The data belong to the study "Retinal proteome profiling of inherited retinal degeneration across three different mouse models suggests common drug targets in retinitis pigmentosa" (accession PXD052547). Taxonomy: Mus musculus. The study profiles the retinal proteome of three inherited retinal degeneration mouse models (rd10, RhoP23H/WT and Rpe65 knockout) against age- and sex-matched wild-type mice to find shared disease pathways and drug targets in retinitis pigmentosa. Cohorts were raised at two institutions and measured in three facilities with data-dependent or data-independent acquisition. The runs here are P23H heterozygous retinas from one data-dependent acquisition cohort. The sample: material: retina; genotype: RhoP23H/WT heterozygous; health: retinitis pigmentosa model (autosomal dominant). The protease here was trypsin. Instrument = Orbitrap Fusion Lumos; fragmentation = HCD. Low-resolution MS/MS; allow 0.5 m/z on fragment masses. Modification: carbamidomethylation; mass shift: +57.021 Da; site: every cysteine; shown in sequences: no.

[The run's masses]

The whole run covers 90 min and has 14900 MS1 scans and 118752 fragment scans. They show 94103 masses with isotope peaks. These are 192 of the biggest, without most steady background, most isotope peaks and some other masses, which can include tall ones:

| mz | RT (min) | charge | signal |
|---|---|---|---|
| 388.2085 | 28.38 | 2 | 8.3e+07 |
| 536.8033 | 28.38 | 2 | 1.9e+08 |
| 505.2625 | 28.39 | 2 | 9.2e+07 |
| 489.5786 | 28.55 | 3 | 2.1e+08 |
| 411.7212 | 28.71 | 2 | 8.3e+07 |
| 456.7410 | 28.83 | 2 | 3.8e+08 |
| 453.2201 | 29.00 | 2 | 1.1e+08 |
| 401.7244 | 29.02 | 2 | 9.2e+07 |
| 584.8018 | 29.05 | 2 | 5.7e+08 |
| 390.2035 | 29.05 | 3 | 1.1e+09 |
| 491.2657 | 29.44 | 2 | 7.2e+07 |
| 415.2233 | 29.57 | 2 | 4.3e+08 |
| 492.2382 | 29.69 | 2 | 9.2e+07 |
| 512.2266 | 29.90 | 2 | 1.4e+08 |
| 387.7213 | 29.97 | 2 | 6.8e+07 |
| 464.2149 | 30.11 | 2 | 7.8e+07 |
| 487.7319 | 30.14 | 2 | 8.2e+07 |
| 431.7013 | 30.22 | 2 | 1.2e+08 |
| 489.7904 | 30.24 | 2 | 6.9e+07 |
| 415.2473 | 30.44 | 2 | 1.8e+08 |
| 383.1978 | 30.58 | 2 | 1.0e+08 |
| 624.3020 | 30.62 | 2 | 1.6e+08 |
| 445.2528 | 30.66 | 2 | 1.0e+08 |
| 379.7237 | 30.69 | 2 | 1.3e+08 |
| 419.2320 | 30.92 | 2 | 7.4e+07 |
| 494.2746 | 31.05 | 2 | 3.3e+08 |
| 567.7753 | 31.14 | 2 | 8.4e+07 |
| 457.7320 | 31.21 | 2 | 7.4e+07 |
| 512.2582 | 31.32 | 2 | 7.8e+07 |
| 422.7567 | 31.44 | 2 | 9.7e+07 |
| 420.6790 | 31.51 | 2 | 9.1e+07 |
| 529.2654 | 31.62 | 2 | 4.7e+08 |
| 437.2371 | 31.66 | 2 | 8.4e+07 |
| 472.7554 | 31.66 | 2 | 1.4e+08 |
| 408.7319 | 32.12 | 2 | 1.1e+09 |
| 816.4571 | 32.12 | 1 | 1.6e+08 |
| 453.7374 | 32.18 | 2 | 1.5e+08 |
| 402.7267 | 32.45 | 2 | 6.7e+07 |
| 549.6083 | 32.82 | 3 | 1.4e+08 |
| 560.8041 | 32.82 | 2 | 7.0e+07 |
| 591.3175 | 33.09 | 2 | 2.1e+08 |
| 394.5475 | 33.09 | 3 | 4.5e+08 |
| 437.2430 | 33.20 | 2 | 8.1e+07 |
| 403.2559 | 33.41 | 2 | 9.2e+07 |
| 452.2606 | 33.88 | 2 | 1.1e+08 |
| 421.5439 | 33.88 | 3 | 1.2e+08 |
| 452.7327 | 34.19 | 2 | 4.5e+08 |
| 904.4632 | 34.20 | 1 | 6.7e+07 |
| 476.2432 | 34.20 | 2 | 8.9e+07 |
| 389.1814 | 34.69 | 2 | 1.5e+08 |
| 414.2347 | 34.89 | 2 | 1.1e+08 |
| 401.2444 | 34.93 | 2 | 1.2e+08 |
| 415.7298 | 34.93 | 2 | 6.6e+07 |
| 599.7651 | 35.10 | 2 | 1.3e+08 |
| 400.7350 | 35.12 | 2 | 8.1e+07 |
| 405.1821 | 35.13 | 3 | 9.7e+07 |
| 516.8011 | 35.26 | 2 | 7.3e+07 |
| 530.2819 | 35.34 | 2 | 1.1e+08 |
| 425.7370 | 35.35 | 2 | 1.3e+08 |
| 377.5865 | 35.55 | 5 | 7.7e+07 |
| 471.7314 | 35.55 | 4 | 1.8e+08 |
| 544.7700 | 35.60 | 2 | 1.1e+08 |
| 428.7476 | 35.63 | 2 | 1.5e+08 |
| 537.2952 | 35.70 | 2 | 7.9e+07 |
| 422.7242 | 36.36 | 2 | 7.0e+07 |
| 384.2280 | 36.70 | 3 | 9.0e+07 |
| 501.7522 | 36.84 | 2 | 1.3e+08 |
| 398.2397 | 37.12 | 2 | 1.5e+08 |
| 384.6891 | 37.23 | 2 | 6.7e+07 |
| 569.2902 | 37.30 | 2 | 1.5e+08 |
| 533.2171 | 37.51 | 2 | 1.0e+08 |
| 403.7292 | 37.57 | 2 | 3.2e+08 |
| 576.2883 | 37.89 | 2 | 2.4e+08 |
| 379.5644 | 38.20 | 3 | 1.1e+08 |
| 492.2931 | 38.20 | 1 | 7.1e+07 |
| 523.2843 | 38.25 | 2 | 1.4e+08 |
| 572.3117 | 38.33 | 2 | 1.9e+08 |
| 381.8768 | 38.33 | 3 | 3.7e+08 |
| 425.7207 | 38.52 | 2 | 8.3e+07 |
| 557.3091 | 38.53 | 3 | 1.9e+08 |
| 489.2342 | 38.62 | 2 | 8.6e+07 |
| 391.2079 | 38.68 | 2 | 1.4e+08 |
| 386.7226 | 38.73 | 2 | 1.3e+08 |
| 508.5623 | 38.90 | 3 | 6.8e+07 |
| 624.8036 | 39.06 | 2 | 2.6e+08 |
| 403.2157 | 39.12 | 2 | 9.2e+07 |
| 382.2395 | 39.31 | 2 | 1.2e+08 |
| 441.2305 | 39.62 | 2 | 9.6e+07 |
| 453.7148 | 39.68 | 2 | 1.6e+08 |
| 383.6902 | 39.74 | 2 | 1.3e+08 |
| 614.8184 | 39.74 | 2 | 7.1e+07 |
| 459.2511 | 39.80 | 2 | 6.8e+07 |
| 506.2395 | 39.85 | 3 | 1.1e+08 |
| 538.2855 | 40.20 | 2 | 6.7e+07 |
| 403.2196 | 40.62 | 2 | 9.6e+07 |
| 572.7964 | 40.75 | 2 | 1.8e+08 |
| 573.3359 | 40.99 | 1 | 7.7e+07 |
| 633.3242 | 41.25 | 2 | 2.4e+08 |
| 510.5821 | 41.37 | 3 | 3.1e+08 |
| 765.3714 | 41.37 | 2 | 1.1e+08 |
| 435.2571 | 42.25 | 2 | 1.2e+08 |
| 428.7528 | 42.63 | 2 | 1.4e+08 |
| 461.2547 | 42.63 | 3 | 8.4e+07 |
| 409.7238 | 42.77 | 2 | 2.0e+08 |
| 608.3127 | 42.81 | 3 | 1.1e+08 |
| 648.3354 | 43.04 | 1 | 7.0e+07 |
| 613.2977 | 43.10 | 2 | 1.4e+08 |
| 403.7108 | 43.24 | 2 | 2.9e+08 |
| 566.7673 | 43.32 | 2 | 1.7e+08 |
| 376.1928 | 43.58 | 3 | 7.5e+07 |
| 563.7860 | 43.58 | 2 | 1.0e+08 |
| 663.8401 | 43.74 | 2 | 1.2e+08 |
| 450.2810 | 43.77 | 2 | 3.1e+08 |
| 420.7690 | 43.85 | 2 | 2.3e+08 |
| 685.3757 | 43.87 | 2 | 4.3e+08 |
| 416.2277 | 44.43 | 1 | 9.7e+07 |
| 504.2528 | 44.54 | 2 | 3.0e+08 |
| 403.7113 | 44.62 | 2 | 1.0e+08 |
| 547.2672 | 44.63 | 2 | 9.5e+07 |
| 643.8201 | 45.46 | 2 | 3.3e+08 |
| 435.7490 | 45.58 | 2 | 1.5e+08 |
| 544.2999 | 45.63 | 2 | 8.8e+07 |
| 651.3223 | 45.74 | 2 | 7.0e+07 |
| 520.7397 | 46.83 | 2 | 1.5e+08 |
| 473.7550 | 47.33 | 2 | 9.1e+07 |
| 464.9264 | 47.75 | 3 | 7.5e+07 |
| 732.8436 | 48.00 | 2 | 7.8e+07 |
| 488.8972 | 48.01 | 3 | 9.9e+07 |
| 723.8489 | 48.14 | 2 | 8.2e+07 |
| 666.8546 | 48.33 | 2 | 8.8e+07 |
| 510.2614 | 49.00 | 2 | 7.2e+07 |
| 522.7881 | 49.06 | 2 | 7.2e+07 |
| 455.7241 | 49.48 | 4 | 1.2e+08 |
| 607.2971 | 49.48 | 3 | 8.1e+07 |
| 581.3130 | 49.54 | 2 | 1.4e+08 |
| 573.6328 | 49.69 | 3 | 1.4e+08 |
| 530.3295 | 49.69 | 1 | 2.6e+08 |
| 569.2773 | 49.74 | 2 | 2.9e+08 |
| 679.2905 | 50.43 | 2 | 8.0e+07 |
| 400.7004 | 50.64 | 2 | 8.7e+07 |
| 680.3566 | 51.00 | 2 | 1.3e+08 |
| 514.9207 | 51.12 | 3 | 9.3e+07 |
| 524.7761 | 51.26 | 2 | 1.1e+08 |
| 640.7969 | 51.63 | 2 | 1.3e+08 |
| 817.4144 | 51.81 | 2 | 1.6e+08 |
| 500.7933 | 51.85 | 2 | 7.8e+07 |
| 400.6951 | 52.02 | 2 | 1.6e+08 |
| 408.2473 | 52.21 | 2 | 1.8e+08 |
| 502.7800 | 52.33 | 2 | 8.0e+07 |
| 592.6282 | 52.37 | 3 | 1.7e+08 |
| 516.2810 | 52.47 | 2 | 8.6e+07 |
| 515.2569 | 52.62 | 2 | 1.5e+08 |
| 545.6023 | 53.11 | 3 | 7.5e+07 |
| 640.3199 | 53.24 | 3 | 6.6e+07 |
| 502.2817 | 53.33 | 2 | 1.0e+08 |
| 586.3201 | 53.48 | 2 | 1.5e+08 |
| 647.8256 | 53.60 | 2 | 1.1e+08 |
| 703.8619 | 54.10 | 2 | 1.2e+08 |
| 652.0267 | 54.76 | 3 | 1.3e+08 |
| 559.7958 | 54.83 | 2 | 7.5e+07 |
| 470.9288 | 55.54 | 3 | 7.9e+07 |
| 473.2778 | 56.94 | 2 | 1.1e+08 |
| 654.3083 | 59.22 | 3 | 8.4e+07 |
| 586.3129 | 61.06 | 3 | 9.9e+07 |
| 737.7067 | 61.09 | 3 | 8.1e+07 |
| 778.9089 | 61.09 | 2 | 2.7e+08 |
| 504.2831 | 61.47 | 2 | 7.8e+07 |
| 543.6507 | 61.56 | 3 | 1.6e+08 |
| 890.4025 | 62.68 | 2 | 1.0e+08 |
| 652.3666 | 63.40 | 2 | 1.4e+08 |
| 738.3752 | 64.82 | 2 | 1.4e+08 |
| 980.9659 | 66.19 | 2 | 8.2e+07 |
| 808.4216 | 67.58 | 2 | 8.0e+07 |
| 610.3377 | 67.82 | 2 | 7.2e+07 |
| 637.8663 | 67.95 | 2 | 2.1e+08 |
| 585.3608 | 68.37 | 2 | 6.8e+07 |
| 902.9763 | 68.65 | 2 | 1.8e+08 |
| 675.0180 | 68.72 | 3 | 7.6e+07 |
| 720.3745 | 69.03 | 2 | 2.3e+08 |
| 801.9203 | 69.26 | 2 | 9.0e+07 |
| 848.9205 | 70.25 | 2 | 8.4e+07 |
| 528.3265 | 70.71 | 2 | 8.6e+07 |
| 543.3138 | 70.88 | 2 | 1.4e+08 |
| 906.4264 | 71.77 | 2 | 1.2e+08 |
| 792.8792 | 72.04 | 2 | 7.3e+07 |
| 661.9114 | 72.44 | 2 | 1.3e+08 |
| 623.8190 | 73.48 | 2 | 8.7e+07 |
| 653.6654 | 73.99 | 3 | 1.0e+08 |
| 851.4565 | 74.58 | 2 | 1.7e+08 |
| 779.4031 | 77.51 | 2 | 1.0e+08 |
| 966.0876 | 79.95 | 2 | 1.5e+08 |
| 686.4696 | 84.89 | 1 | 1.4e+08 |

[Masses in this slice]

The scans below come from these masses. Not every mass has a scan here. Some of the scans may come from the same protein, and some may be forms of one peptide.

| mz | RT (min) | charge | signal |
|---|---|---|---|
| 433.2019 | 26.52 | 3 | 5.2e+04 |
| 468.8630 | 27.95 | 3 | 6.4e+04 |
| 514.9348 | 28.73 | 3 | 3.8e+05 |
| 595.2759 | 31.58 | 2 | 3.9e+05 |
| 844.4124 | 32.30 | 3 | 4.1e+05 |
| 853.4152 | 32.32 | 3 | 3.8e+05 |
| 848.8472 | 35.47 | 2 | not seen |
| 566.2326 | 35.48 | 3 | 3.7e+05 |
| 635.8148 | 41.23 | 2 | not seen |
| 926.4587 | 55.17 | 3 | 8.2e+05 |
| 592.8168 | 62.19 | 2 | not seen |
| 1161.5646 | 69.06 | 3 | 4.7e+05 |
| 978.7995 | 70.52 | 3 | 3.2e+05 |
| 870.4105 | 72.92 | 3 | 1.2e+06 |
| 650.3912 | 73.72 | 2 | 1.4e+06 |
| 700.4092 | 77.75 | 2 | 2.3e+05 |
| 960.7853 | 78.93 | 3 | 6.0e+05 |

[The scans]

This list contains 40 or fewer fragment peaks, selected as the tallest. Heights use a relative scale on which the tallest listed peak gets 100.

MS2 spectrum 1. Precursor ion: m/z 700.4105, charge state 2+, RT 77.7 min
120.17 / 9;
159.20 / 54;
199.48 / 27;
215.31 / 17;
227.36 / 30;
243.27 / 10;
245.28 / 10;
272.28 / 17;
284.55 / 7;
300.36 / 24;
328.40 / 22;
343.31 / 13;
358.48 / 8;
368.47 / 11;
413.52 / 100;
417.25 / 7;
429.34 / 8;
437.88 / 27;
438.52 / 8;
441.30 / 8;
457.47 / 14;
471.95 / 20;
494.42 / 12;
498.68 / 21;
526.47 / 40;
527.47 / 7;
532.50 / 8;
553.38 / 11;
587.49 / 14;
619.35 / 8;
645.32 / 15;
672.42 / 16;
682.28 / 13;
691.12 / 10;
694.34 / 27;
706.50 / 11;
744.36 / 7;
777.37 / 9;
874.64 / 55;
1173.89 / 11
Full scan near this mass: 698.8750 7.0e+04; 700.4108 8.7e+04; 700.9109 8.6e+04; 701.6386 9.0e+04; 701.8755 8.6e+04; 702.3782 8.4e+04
Candidates, best first:
1. LLWLPASYLPAR: 99%
Fragment assignments:
| m/z | ion |
|---|---|
| 413.52 | b3 |
| 874.64 | y8 |
| 159.20 | imm W |
| 526.47 | b4 |
| 227.36 | b2 |
| 437.88 | y8^2 |
| 587.49 | y10^2 |
| 343.31 | y3 |
| 494.42 | y9^2 |
| 706.50 | y6 |
| 1173.89 | y10 |
| 619.35 | y5 |
| 527.47 | b4 13C |

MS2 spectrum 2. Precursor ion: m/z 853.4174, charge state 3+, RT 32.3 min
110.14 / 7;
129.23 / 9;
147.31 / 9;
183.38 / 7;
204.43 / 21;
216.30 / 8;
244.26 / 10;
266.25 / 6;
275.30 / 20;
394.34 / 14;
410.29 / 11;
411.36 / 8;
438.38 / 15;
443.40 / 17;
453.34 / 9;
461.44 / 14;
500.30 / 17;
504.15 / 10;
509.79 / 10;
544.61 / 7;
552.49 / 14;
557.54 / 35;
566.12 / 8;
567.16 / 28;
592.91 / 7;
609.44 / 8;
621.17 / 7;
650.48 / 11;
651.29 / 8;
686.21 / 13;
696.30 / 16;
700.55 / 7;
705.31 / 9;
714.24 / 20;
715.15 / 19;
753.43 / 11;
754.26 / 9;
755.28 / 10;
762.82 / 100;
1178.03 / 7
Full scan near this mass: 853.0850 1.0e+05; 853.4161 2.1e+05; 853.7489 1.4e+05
Candidates, best first:
1. NEGHEEKPLPPAQSQTQEGGPAAGK picked at isotope +1: 70%
2. NEGHEEKPLPPAQ(+0.98)SQTQEGGPAAGK: 10%
3. none of these: 20%
Either deamidation, or the instrument picked a heavier isotope.
Fragment assignments (top candidate):
| m/z | ion |
|---|---|
| 762.82 | y16^2 |
| 557.54 | y7 |
| 567.16 | b5 |
| 204.43 | y2 |
| 275.30 | y3 |
| 714.24 | y15^2 |
| 500.30 | y6 |
| 443.40 | y5 |
| 696.30 | b6 |
| 438.38 | b4 |
| 461.44 | b8^2 |
| 410.29 | a4 |
| 753.43 | y22^3 or y16-H2O^2 |
| 650.48 | b12^2 |
| 244.26 | b2 |
| 129.23 | y1-H2O |
| 147.31 | y1 |
| 216.30 | a2 |
| 566.12 | y12^2 |
| 110.14 | imm H |
| 1178.03 | b23^2 |

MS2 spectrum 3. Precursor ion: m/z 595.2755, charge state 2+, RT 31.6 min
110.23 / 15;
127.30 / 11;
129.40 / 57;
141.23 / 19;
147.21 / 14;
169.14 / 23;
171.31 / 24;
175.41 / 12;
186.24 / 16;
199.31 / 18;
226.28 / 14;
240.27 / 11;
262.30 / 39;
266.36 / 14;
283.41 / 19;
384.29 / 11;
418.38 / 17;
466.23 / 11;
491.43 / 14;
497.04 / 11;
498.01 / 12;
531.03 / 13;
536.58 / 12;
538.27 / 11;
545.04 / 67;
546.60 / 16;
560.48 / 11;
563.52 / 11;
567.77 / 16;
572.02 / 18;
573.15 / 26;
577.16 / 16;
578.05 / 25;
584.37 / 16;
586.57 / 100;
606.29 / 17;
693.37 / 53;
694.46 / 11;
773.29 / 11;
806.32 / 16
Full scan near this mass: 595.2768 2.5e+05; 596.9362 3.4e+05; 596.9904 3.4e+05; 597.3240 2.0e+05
Candidates, best first:
1. TPGQLSDNN(+0.98)SR: 90%
2. TPGQLSDN(+0.98)NSR: 5%
Positional isomers that this scan does not fully resolve.
Fragment assignments (top candidate):
| m/z | ion |
|---|---|
| 586.57 | p-H2O^2 |
| 545.04 | y10^2 |
| 693.37 | y6 |
| 262.30 | y2 |
| 171.31 | a2 |
| 199.31 | b2 |
| 606.29 | y5 |
| 806.32 | y7 |
| 584.37 | b6 |
| 491.43 | y4 |
| 175.41 | y1 |
| 384.29 | b4 |
| 694.46 | y6 13C |

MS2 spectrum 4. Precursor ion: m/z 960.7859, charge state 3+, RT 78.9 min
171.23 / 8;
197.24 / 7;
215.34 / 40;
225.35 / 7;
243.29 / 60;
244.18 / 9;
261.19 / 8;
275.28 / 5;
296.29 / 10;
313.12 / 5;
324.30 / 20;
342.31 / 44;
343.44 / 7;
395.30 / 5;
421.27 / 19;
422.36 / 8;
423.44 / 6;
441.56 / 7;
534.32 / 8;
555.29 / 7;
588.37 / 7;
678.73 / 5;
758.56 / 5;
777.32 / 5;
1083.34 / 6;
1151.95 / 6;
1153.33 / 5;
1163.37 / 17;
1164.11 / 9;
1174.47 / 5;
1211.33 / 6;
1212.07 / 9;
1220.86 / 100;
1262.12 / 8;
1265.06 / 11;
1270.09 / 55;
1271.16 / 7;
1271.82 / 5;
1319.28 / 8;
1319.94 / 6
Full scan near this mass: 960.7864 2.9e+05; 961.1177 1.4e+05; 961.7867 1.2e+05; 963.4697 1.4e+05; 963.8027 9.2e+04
Candidates, best first:
1. ELVVNCCTEFIHLISSEANEICNK picked at isotope +1: 40%
2. ELVVN(+0.98)CCTEFIHLISSEANEICNK: 15%
3. ELVVNCCTEFIHLISSEAN(+0.98)EICNK: 15%
4. none of these: 30%
Fragment assignments (top candidate):
| m/z | ion |
|---|---|
| 243.29 | b2 |
| 342.31 | b3 |
| 215.34 | a2 |
| 324.30 | b3-H2O |
| 421.27 | y3 |
| 1163.37 | y19^2 |
| 261.19 | y2 |
| 1319.28 | y22^2 |
| 534.32 | y4 |
| 422.36 | y3 13C |
| 555.29 | b5 |
| 225.35 | b2-H2O |
| 441.56 | b4 |
| 1211.33 | y20-H2O^2 |
| 1083.34 | y18^2 |
| 777.32 | y6 |

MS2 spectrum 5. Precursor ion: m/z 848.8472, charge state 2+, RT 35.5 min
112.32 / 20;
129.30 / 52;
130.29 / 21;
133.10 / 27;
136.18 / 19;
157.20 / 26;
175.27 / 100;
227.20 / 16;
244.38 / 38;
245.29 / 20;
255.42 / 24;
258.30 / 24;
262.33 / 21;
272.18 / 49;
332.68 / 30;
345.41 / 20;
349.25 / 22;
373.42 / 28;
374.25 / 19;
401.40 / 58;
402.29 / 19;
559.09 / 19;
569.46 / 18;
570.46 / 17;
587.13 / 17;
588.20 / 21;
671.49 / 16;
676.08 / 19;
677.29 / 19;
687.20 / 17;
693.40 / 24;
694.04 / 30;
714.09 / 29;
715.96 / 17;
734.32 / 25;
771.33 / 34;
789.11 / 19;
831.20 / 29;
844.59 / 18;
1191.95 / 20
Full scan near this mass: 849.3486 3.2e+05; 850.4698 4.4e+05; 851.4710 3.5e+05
Candidates, best first:
1. RDEWQECPCSSSR: 99%
Fragment assignments:
| m/z | ion |
|---|---|
| 175.27 | y1 |
| 401.40 | b3 |
| 129.30 | a1 |
| 272.18 | b2 |
| 244.38 | a2 |
| 373.42 | a3 |
| 157.20 | y1-H2O |
| 693.40 | y6 |
| 349.25 | y3 |
| 262.33 | y2 |
| 402.29 | b3 13C |
| 569.46 | b4-H2O |
| 844.59 | b6 |
| 587.13 | b4 |

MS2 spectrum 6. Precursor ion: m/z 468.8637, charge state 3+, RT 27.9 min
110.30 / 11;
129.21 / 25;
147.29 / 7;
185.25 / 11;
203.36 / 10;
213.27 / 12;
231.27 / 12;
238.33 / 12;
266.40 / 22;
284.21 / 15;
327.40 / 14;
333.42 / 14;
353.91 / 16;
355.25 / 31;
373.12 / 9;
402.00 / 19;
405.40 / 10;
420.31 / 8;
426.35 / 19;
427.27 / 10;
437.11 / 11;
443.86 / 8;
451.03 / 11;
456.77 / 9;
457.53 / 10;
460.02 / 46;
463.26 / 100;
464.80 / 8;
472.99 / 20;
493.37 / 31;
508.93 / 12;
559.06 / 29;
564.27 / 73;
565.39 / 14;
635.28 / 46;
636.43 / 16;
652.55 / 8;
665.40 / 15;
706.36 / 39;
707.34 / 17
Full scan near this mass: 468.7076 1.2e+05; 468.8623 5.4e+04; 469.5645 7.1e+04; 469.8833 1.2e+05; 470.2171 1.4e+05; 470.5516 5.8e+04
Candidates, best first:
1. QCTAAAHGGSECR: 99%
Fragment assignments:
| m/z | ion |
|---|---|
| 463.26 | p-H2O^3 |
| 559.06 | y11^2 |
| 472.99 | y9^2 |
| 426.35 | y12^3 |
| 402.00 | y7^2 |
| 665.40 | y6 |
| 437.11 | y8^2 |
| 110.30 | imm H |
| 373.12 | b3-NH3 or y11^3 |

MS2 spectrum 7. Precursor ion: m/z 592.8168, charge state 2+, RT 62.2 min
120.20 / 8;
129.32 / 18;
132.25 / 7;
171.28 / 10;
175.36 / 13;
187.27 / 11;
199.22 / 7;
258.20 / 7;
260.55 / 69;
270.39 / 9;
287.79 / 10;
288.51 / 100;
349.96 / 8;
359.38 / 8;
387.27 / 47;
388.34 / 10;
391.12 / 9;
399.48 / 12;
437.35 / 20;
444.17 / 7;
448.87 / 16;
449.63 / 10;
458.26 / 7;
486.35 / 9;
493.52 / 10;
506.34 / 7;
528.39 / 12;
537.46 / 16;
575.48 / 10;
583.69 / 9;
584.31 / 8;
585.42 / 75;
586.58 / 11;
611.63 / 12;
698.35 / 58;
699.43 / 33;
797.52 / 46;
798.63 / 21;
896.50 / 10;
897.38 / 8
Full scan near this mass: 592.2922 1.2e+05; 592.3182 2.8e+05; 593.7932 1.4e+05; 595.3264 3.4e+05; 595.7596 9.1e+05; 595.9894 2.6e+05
Candidates, best first:
1. QMKVIGSEHR: 99%
Fragment assignments:
| m/z | ion |
|---|---|
| 585.42 | y5 |
| 698.35 | y6 |
| 797.52 | y7 |
| 699.43 | y6 13C |
| 798.63 | y7 13C |
| 437.35 | b8^2 |
| 175.36 | y1 |
| 528.39 | y4 |
| 399.48 | y7^2 |
| 586.58 | y5 13C |
| 388.34 | b3 |
| 349.96 | y6^2 |

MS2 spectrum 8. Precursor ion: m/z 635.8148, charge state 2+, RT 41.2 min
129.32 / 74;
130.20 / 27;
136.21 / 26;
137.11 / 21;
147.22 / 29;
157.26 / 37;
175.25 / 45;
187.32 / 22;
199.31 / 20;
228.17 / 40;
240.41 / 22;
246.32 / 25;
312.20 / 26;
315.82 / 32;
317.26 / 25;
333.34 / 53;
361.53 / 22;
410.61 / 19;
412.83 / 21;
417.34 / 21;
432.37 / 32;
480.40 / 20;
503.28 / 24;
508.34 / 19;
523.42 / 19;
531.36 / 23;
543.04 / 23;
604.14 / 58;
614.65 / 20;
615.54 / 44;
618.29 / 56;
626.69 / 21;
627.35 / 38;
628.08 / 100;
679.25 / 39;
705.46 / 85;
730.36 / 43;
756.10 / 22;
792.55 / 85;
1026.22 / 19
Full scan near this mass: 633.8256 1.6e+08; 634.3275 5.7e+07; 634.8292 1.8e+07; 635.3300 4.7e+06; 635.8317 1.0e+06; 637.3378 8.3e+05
Candidates, best first:
1. QQRAGSGPGGEAR: 99%
Fragment assignments:
| m/z | ion |
|---|---|
| 175.25 | y1 |
| 730.36 | y8 |
| 228.17 | y2-H2O |
| 157.26 | y1-H2O |
| 432.37 | y4 |
| 246.32 | y2 |
| 523.42 | b5-H2O |

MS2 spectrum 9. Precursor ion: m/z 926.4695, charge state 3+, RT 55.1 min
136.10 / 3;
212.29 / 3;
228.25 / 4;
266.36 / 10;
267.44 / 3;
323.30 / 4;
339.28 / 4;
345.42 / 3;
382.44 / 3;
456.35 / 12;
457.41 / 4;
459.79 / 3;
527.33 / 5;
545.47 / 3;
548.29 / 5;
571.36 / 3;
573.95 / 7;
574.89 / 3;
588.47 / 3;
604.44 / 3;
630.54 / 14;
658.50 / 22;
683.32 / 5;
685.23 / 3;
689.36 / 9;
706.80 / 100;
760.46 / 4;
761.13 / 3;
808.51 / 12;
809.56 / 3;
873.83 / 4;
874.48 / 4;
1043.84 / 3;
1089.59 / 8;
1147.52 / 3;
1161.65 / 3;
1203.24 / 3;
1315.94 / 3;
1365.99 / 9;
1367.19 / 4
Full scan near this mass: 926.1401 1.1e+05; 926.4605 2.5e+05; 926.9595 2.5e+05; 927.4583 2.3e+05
Candidates, best first:
1. YSEATEHPGAPPQPPAPLQ(+0.98)PALAPPSR: 85%
2. none of these: 15%
Fragment assignments:
| m/z | ion |
|---|---|
| 706.80 | y14^2 |
| 658.50 | y13^2 |
| 808.51 | y8 |
| 456.35 | y4 |
| 683.32 | b13^2 |
| 527.33 | y5 |
| 457.41 | y4 13C |
| 809.56 | y8 13C |
| 1161.65 | b23^2 |
| 1315.94 | y13 |

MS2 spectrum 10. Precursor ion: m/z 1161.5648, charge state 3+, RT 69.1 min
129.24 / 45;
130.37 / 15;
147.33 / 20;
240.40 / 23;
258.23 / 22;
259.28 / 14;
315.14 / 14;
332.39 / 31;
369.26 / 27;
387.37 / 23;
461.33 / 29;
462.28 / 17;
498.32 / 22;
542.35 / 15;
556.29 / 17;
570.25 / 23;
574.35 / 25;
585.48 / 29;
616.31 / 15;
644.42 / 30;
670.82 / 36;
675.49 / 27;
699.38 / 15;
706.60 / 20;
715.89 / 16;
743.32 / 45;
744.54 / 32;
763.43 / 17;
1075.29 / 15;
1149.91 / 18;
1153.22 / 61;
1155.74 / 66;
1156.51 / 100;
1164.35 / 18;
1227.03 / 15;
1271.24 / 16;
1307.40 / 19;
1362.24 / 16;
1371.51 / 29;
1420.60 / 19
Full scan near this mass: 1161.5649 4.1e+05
Candidates, best first:
1. KEEQEVQATLESEEVDLNAGLHGNWTLENAK picked at isotope +1: 35%
2. KEEQEVQATLESEEVDLNAGLHGN(+0.98)WTLENAK: 30%
3. KEEQEVQATLESEEVDLN(+0.98)AGLHGNWTLENAK: 15%
4. none of these: 20%
Fragment assignments (top candidate):
| m/z | ion |
|---|---|
| 1156.51 | b10 |
| 129.24 | y1-H2O |
| 743.32 | b6 |
| 670.82 | y12^2 |
| 332.39 | y3 |
| 644.42 | b5 |
| 461.33 | y4 |
| 369.26 | b3-H2O |
| 675.49 | y6 |
| 574.35 | y5 |
| 387.37 | b3 |
| 498.32 | b4-NH3 |
| 258.23 | b2 |
| 147.33 | y1 |
| 556.29 | y5-H2O |
| 616.31 | a5 |

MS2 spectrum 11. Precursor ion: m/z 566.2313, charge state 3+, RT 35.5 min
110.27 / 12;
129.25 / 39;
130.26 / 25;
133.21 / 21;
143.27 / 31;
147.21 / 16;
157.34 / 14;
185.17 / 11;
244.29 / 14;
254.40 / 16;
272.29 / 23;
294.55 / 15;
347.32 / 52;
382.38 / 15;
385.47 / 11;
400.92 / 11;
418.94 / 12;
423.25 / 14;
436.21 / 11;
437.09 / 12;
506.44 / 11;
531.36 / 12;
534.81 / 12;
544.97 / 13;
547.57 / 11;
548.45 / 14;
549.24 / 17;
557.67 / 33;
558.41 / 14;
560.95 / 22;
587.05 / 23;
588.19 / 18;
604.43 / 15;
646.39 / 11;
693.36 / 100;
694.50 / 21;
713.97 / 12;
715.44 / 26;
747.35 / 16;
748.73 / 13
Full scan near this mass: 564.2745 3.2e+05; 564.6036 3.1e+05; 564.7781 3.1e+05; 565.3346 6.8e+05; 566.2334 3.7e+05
Candidates, best first:
1. RDEWQECPCSSSR: 99%
Fragment assignments:
| m/z | ion |
|---|---|
| 693.36 | y6 |
| 347.32 | y6^2 |
| 129.25 | a1 |
| 715.44 | b5 |
| 272.29 | b2 |
| 694.50 | y6 13C |
| 294.55 | b4^2 |
| 244.29 | a2 or y2-H2O |
| 436.21 | y4 |

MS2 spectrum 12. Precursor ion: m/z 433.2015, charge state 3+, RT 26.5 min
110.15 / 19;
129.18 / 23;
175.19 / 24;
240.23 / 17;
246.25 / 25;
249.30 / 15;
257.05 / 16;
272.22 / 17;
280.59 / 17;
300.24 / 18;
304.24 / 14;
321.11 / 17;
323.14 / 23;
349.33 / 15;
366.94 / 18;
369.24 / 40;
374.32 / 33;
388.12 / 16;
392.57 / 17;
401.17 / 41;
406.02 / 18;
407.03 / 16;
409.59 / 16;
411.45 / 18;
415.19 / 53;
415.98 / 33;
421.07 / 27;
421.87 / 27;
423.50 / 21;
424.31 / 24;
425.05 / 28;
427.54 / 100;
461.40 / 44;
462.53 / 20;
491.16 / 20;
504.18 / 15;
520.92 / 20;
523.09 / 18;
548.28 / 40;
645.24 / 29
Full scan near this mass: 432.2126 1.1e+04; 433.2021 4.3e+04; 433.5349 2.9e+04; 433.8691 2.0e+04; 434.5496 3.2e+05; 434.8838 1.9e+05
Candidates, best first:
1. EQGHGPGSSSQAR: 99%
Fragment assignments:
| m/z | ion |
|---|---|
| 427.54 | p-H2O^3 |
| 461.40 | y4 |
| 548.28 | y5 |
| 374.32 | y3 |
| 246.25 | y2 |
| 175.19 | y1 |
| 520.92 | y11^2 |
| 110.15 | imm H |

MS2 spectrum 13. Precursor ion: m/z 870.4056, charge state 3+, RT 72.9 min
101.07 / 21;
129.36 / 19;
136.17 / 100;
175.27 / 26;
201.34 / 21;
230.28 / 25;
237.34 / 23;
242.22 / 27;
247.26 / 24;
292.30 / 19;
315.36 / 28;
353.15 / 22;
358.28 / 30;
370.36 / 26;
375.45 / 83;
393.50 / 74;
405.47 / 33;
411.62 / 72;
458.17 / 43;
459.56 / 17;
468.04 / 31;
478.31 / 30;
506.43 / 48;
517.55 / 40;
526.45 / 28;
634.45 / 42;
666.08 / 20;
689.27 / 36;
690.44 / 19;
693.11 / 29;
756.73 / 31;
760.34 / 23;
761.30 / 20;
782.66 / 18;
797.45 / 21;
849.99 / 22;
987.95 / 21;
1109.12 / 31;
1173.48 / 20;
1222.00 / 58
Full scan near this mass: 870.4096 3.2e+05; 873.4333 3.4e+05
Candidates, best first:
1. YTQLQYIGEGAYGMVSSAYDHVR picked at isotope +1: 75%
2. YTQLQ(+0.98)YIGEGAYGMVSSAYDHVR: 10%
3. none of these: 15%
Either deamidation, or the instrument picked a heavier isotope.
Fragment assignments (top candidate):
| m/z | ion |
|---|---|
| 136.17 | imm Y |
| 393.50 | b3 or y3-H2O |
| 411.62 | y3 |
| 506.43 | b4 |
| 634.45 | b5 |
| 517.55 | y9^2 |
| 689.27 | y5 |
| 756.73 | y14^2 |
| 468.04 | y8^2 |
| 693.11 | y12^2 |
| 526.45 | y4 |
| 175.27 | y1 |
| 247.26 | b2-H2O |
| 237.34 | a2 |
| 760.34 | y6 |
| 849.99 | y16^2 |
| 797.45 | b6 |
| 987.95 | y18^2 |
| 690.44 | y5 13C |

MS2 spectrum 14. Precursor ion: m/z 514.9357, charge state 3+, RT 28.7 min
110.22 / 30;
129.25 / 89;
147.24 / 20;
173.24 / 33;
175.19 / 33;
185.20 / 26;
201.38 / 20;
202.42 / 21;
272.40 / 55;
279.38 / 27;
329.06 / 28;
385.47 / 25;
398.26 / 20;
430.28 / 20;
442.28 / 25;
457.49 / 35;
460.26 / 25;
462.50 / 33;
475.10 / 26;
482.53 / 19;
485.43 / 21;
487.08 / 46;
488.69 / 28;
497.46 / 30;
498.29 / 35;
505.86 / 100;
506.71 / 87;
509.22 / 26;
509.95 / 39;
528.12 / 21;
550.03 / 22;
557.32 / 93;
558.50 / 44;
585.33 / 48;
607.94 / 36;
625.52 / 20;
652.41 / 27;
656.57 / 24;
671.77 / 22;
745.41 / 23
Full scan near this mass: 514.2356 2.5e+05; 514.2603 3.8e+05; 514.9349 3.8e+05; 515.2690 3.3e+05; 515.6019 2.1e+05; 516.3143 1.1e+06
Candidates, best first:
1. SNQN(+0.98)GKDLKPSTPR: 85%
2. SNQ(+0.98)NGKDLKPSTPR: 10%
Positional isomers that this scan does not fully resolve.
Fragment assignments (top candidate):
| m/z | ion |
|---|---|
| 557.32 | y5 |
| 272.40 | y2 |
| 558.50 | y5 13C |
| 457.49 | y8^2 |
| 175.19 | y1 |
| 279.38 | y5^2 |
| 185.20 | b2-NH3 |
| 509.22 | p-H2O^3 |
| 442.28 | y4-H2O or y12-H2O^3 |
| 460.26 | y4 |
| 745.41 | b7 |
| 671.77 | y12^2 |
| 550.03 | y10^2 |

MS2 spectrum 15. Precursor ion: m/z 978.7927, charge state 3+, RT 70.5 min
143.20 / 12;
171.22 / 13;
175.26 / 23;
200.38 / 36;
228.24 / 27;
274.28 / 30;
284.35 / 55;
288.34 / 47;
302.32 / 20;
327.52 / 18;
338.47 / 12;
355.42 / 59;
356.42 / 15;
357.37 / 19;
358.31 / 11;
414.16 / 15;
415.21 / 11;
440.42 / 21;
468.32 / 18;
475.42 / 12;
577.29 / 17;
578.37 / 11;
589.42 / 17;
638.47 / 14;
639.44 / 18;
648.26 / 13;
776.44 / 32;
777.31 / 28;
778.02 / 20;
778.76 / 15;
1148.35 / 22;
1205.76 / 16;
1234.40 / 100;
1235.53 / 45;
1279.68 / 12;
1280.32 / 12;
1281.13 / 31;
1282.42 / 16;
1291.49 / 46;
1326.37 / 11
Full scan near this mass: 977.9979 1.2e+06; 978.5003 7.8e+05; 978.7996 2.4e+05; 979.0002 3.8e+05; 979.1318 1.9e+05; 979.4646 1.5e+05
Candidates, best first:
1. GLLALGDYMNVQCHACIGGTN(+0.98)VGEDIR: 65%
2. GLLALGDYMN(+0.98)VQCHACIGGTNVGEDIR: 5%
3. GLLALGDYMNVQ(+0.98)CHACIGGTNVGEDIR: 5%
4. none of these: 25%
Positional isomers that this scan does not fully resolve.
Fragment assignments (top candidate):
| m/z | ion |
|---|---|
| 1234.40 | y22^2 |
| 355.42 | b4 |
| 284.35 | b3 |
| 288.34 | y2 |
| 175.26 | y1 |
| 1148.35 | y20^2 |
| 440.42 | a5 |
| 778.02 | b14-H2O^2 |
| 589.42 | y5 |
| 1205.76 | y21^2 |
| 356.42 | b4 13C |
| 638.47 | b12^2 |
| 171.22 | b2 |
| 143.20 | a2 |
| 1326.37 | y24^2 |

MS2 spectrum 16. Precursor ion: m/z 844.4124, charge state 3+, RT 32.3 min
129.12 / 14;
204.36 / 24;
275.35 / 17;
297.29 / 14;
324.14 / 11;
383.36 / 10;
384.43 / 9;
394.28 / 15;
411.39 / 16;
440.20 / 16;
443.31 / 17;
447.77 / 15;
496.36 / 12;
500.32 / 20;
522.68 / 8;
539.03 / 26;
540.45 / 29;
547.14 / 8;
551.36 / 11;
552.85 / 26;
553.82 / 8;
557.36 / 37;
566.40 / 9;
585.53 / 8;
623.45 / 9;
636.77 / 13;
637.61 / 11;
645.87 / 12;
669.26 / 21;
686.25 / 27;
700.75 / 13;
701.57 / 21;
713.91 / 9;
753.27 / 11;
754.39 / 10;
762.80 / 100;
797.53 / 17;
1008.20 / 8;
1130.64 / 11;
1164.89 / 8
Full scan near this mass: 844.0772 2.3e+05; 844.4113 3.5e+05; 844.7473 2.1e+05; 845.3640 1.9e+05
Candidates, best first:
1. SEGHEEKPLPPAQSQTQEGGPAAGK picked at isotope +1: 90%
Fragment assignments:
| m/z | ion |
|---|---|
| 762.80 | y16^2 |
| 557.36 | y7 |
| 540.45 | b5 or y7-NH3 |
| 686.25 | y8 |
| 552.85 | b10^2 |
| 204.36 | y2 |
| 669.26 | b6 |
| 500.32 | y6 |
| 275.35 | y3 |
| 797.53 | b7 or y9-NH3 |
| 443.31 | y5 |
| 411.39 | b4 |
| 447.77 | b8^2 |
| 636.77 | b12^2 |
| 700.75 | b13^2 |
| 1130.64 | y12 |
| 713.91 | y15^2 |
| 522.68 | y11^2 |

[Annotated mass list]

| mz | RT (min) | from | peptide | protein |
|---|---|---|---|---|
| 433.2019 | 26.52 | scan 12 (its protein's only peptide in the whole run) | EQGHGPGSSSQAR | Igf2bp2 (rests on one peptide) |
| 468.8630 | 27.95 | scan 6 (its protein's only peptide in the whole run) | QCTAAAHGGSECR | Adgrb3 (rests on one peptide) |
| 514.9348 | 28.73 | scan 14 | SNQN(+0.98)GKDLKPSTPR (site uncertain) | Npm1 |
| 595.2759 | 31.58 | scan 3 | TPGQLSDNN(+0.98)SR (site uncertain) | Vps26b |
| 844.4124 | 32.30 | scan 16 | SEGHEEKPLPPAQSQTQEGGPAAGK picked at isotope +1 | Map6 |
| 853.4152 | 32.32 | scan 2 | NEGHEEKPLPPAQSQTQEGGPAAGK picked at isotope +1 (uncertain) | Map6, if the peptide is right |
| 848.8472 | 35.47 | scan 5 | RDEWQECPCSSSR | Kbtbd11 |
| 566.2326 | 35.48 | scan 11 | RDEWQECPCSSSR | Kbtbd11 |
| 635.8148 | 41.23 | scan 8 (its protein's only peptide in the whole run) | QQRAGSGPGGEAR | Hmx1 (rests on one peptide) |
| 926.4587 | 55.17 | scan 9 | YSEATEHPGAPPQPPAPLQ(+0.98)PALAPPSR | Map6 |
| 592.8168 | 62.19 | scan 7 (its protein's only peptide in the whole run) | QMKVIGSEHR | Lrrc45 (rests on one peptide) |
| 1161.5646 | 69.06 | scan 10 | KEEQEVQATLESEEVDLNAGLHGNWTLENAK picked at isotope +1 (modification uncertain) | Dhx9 |
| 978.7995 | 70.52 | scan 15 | GLLALGDYMNVQCHACIGGTN(+0.98)VGEDIR (uncertain) | Eif4a3, if the peptide is right |
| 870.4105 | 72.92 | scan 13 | YTQLQYIGEGAYGMVSSAYDHVR picked at isotope +1 (uncertain) | Mapk3 |
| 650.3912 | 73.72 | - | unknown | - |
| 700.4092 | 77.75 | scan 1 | LLWLPASYLPAR | Rdh5 |
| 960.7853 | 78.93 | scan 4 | ELVVNCCTEFIHLISSEANEICNK picked at isotope +1 (only a guess) | Dr1, if the peptide is right |

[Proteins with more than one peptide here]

- Scans 9 and 16: 2 peptides of Microtubule-associated protein 6 (Map6, Q7TSJ2). These scans cover residues 33-59 and 294-318 of its 906 residues. Scan 2 may belong here too.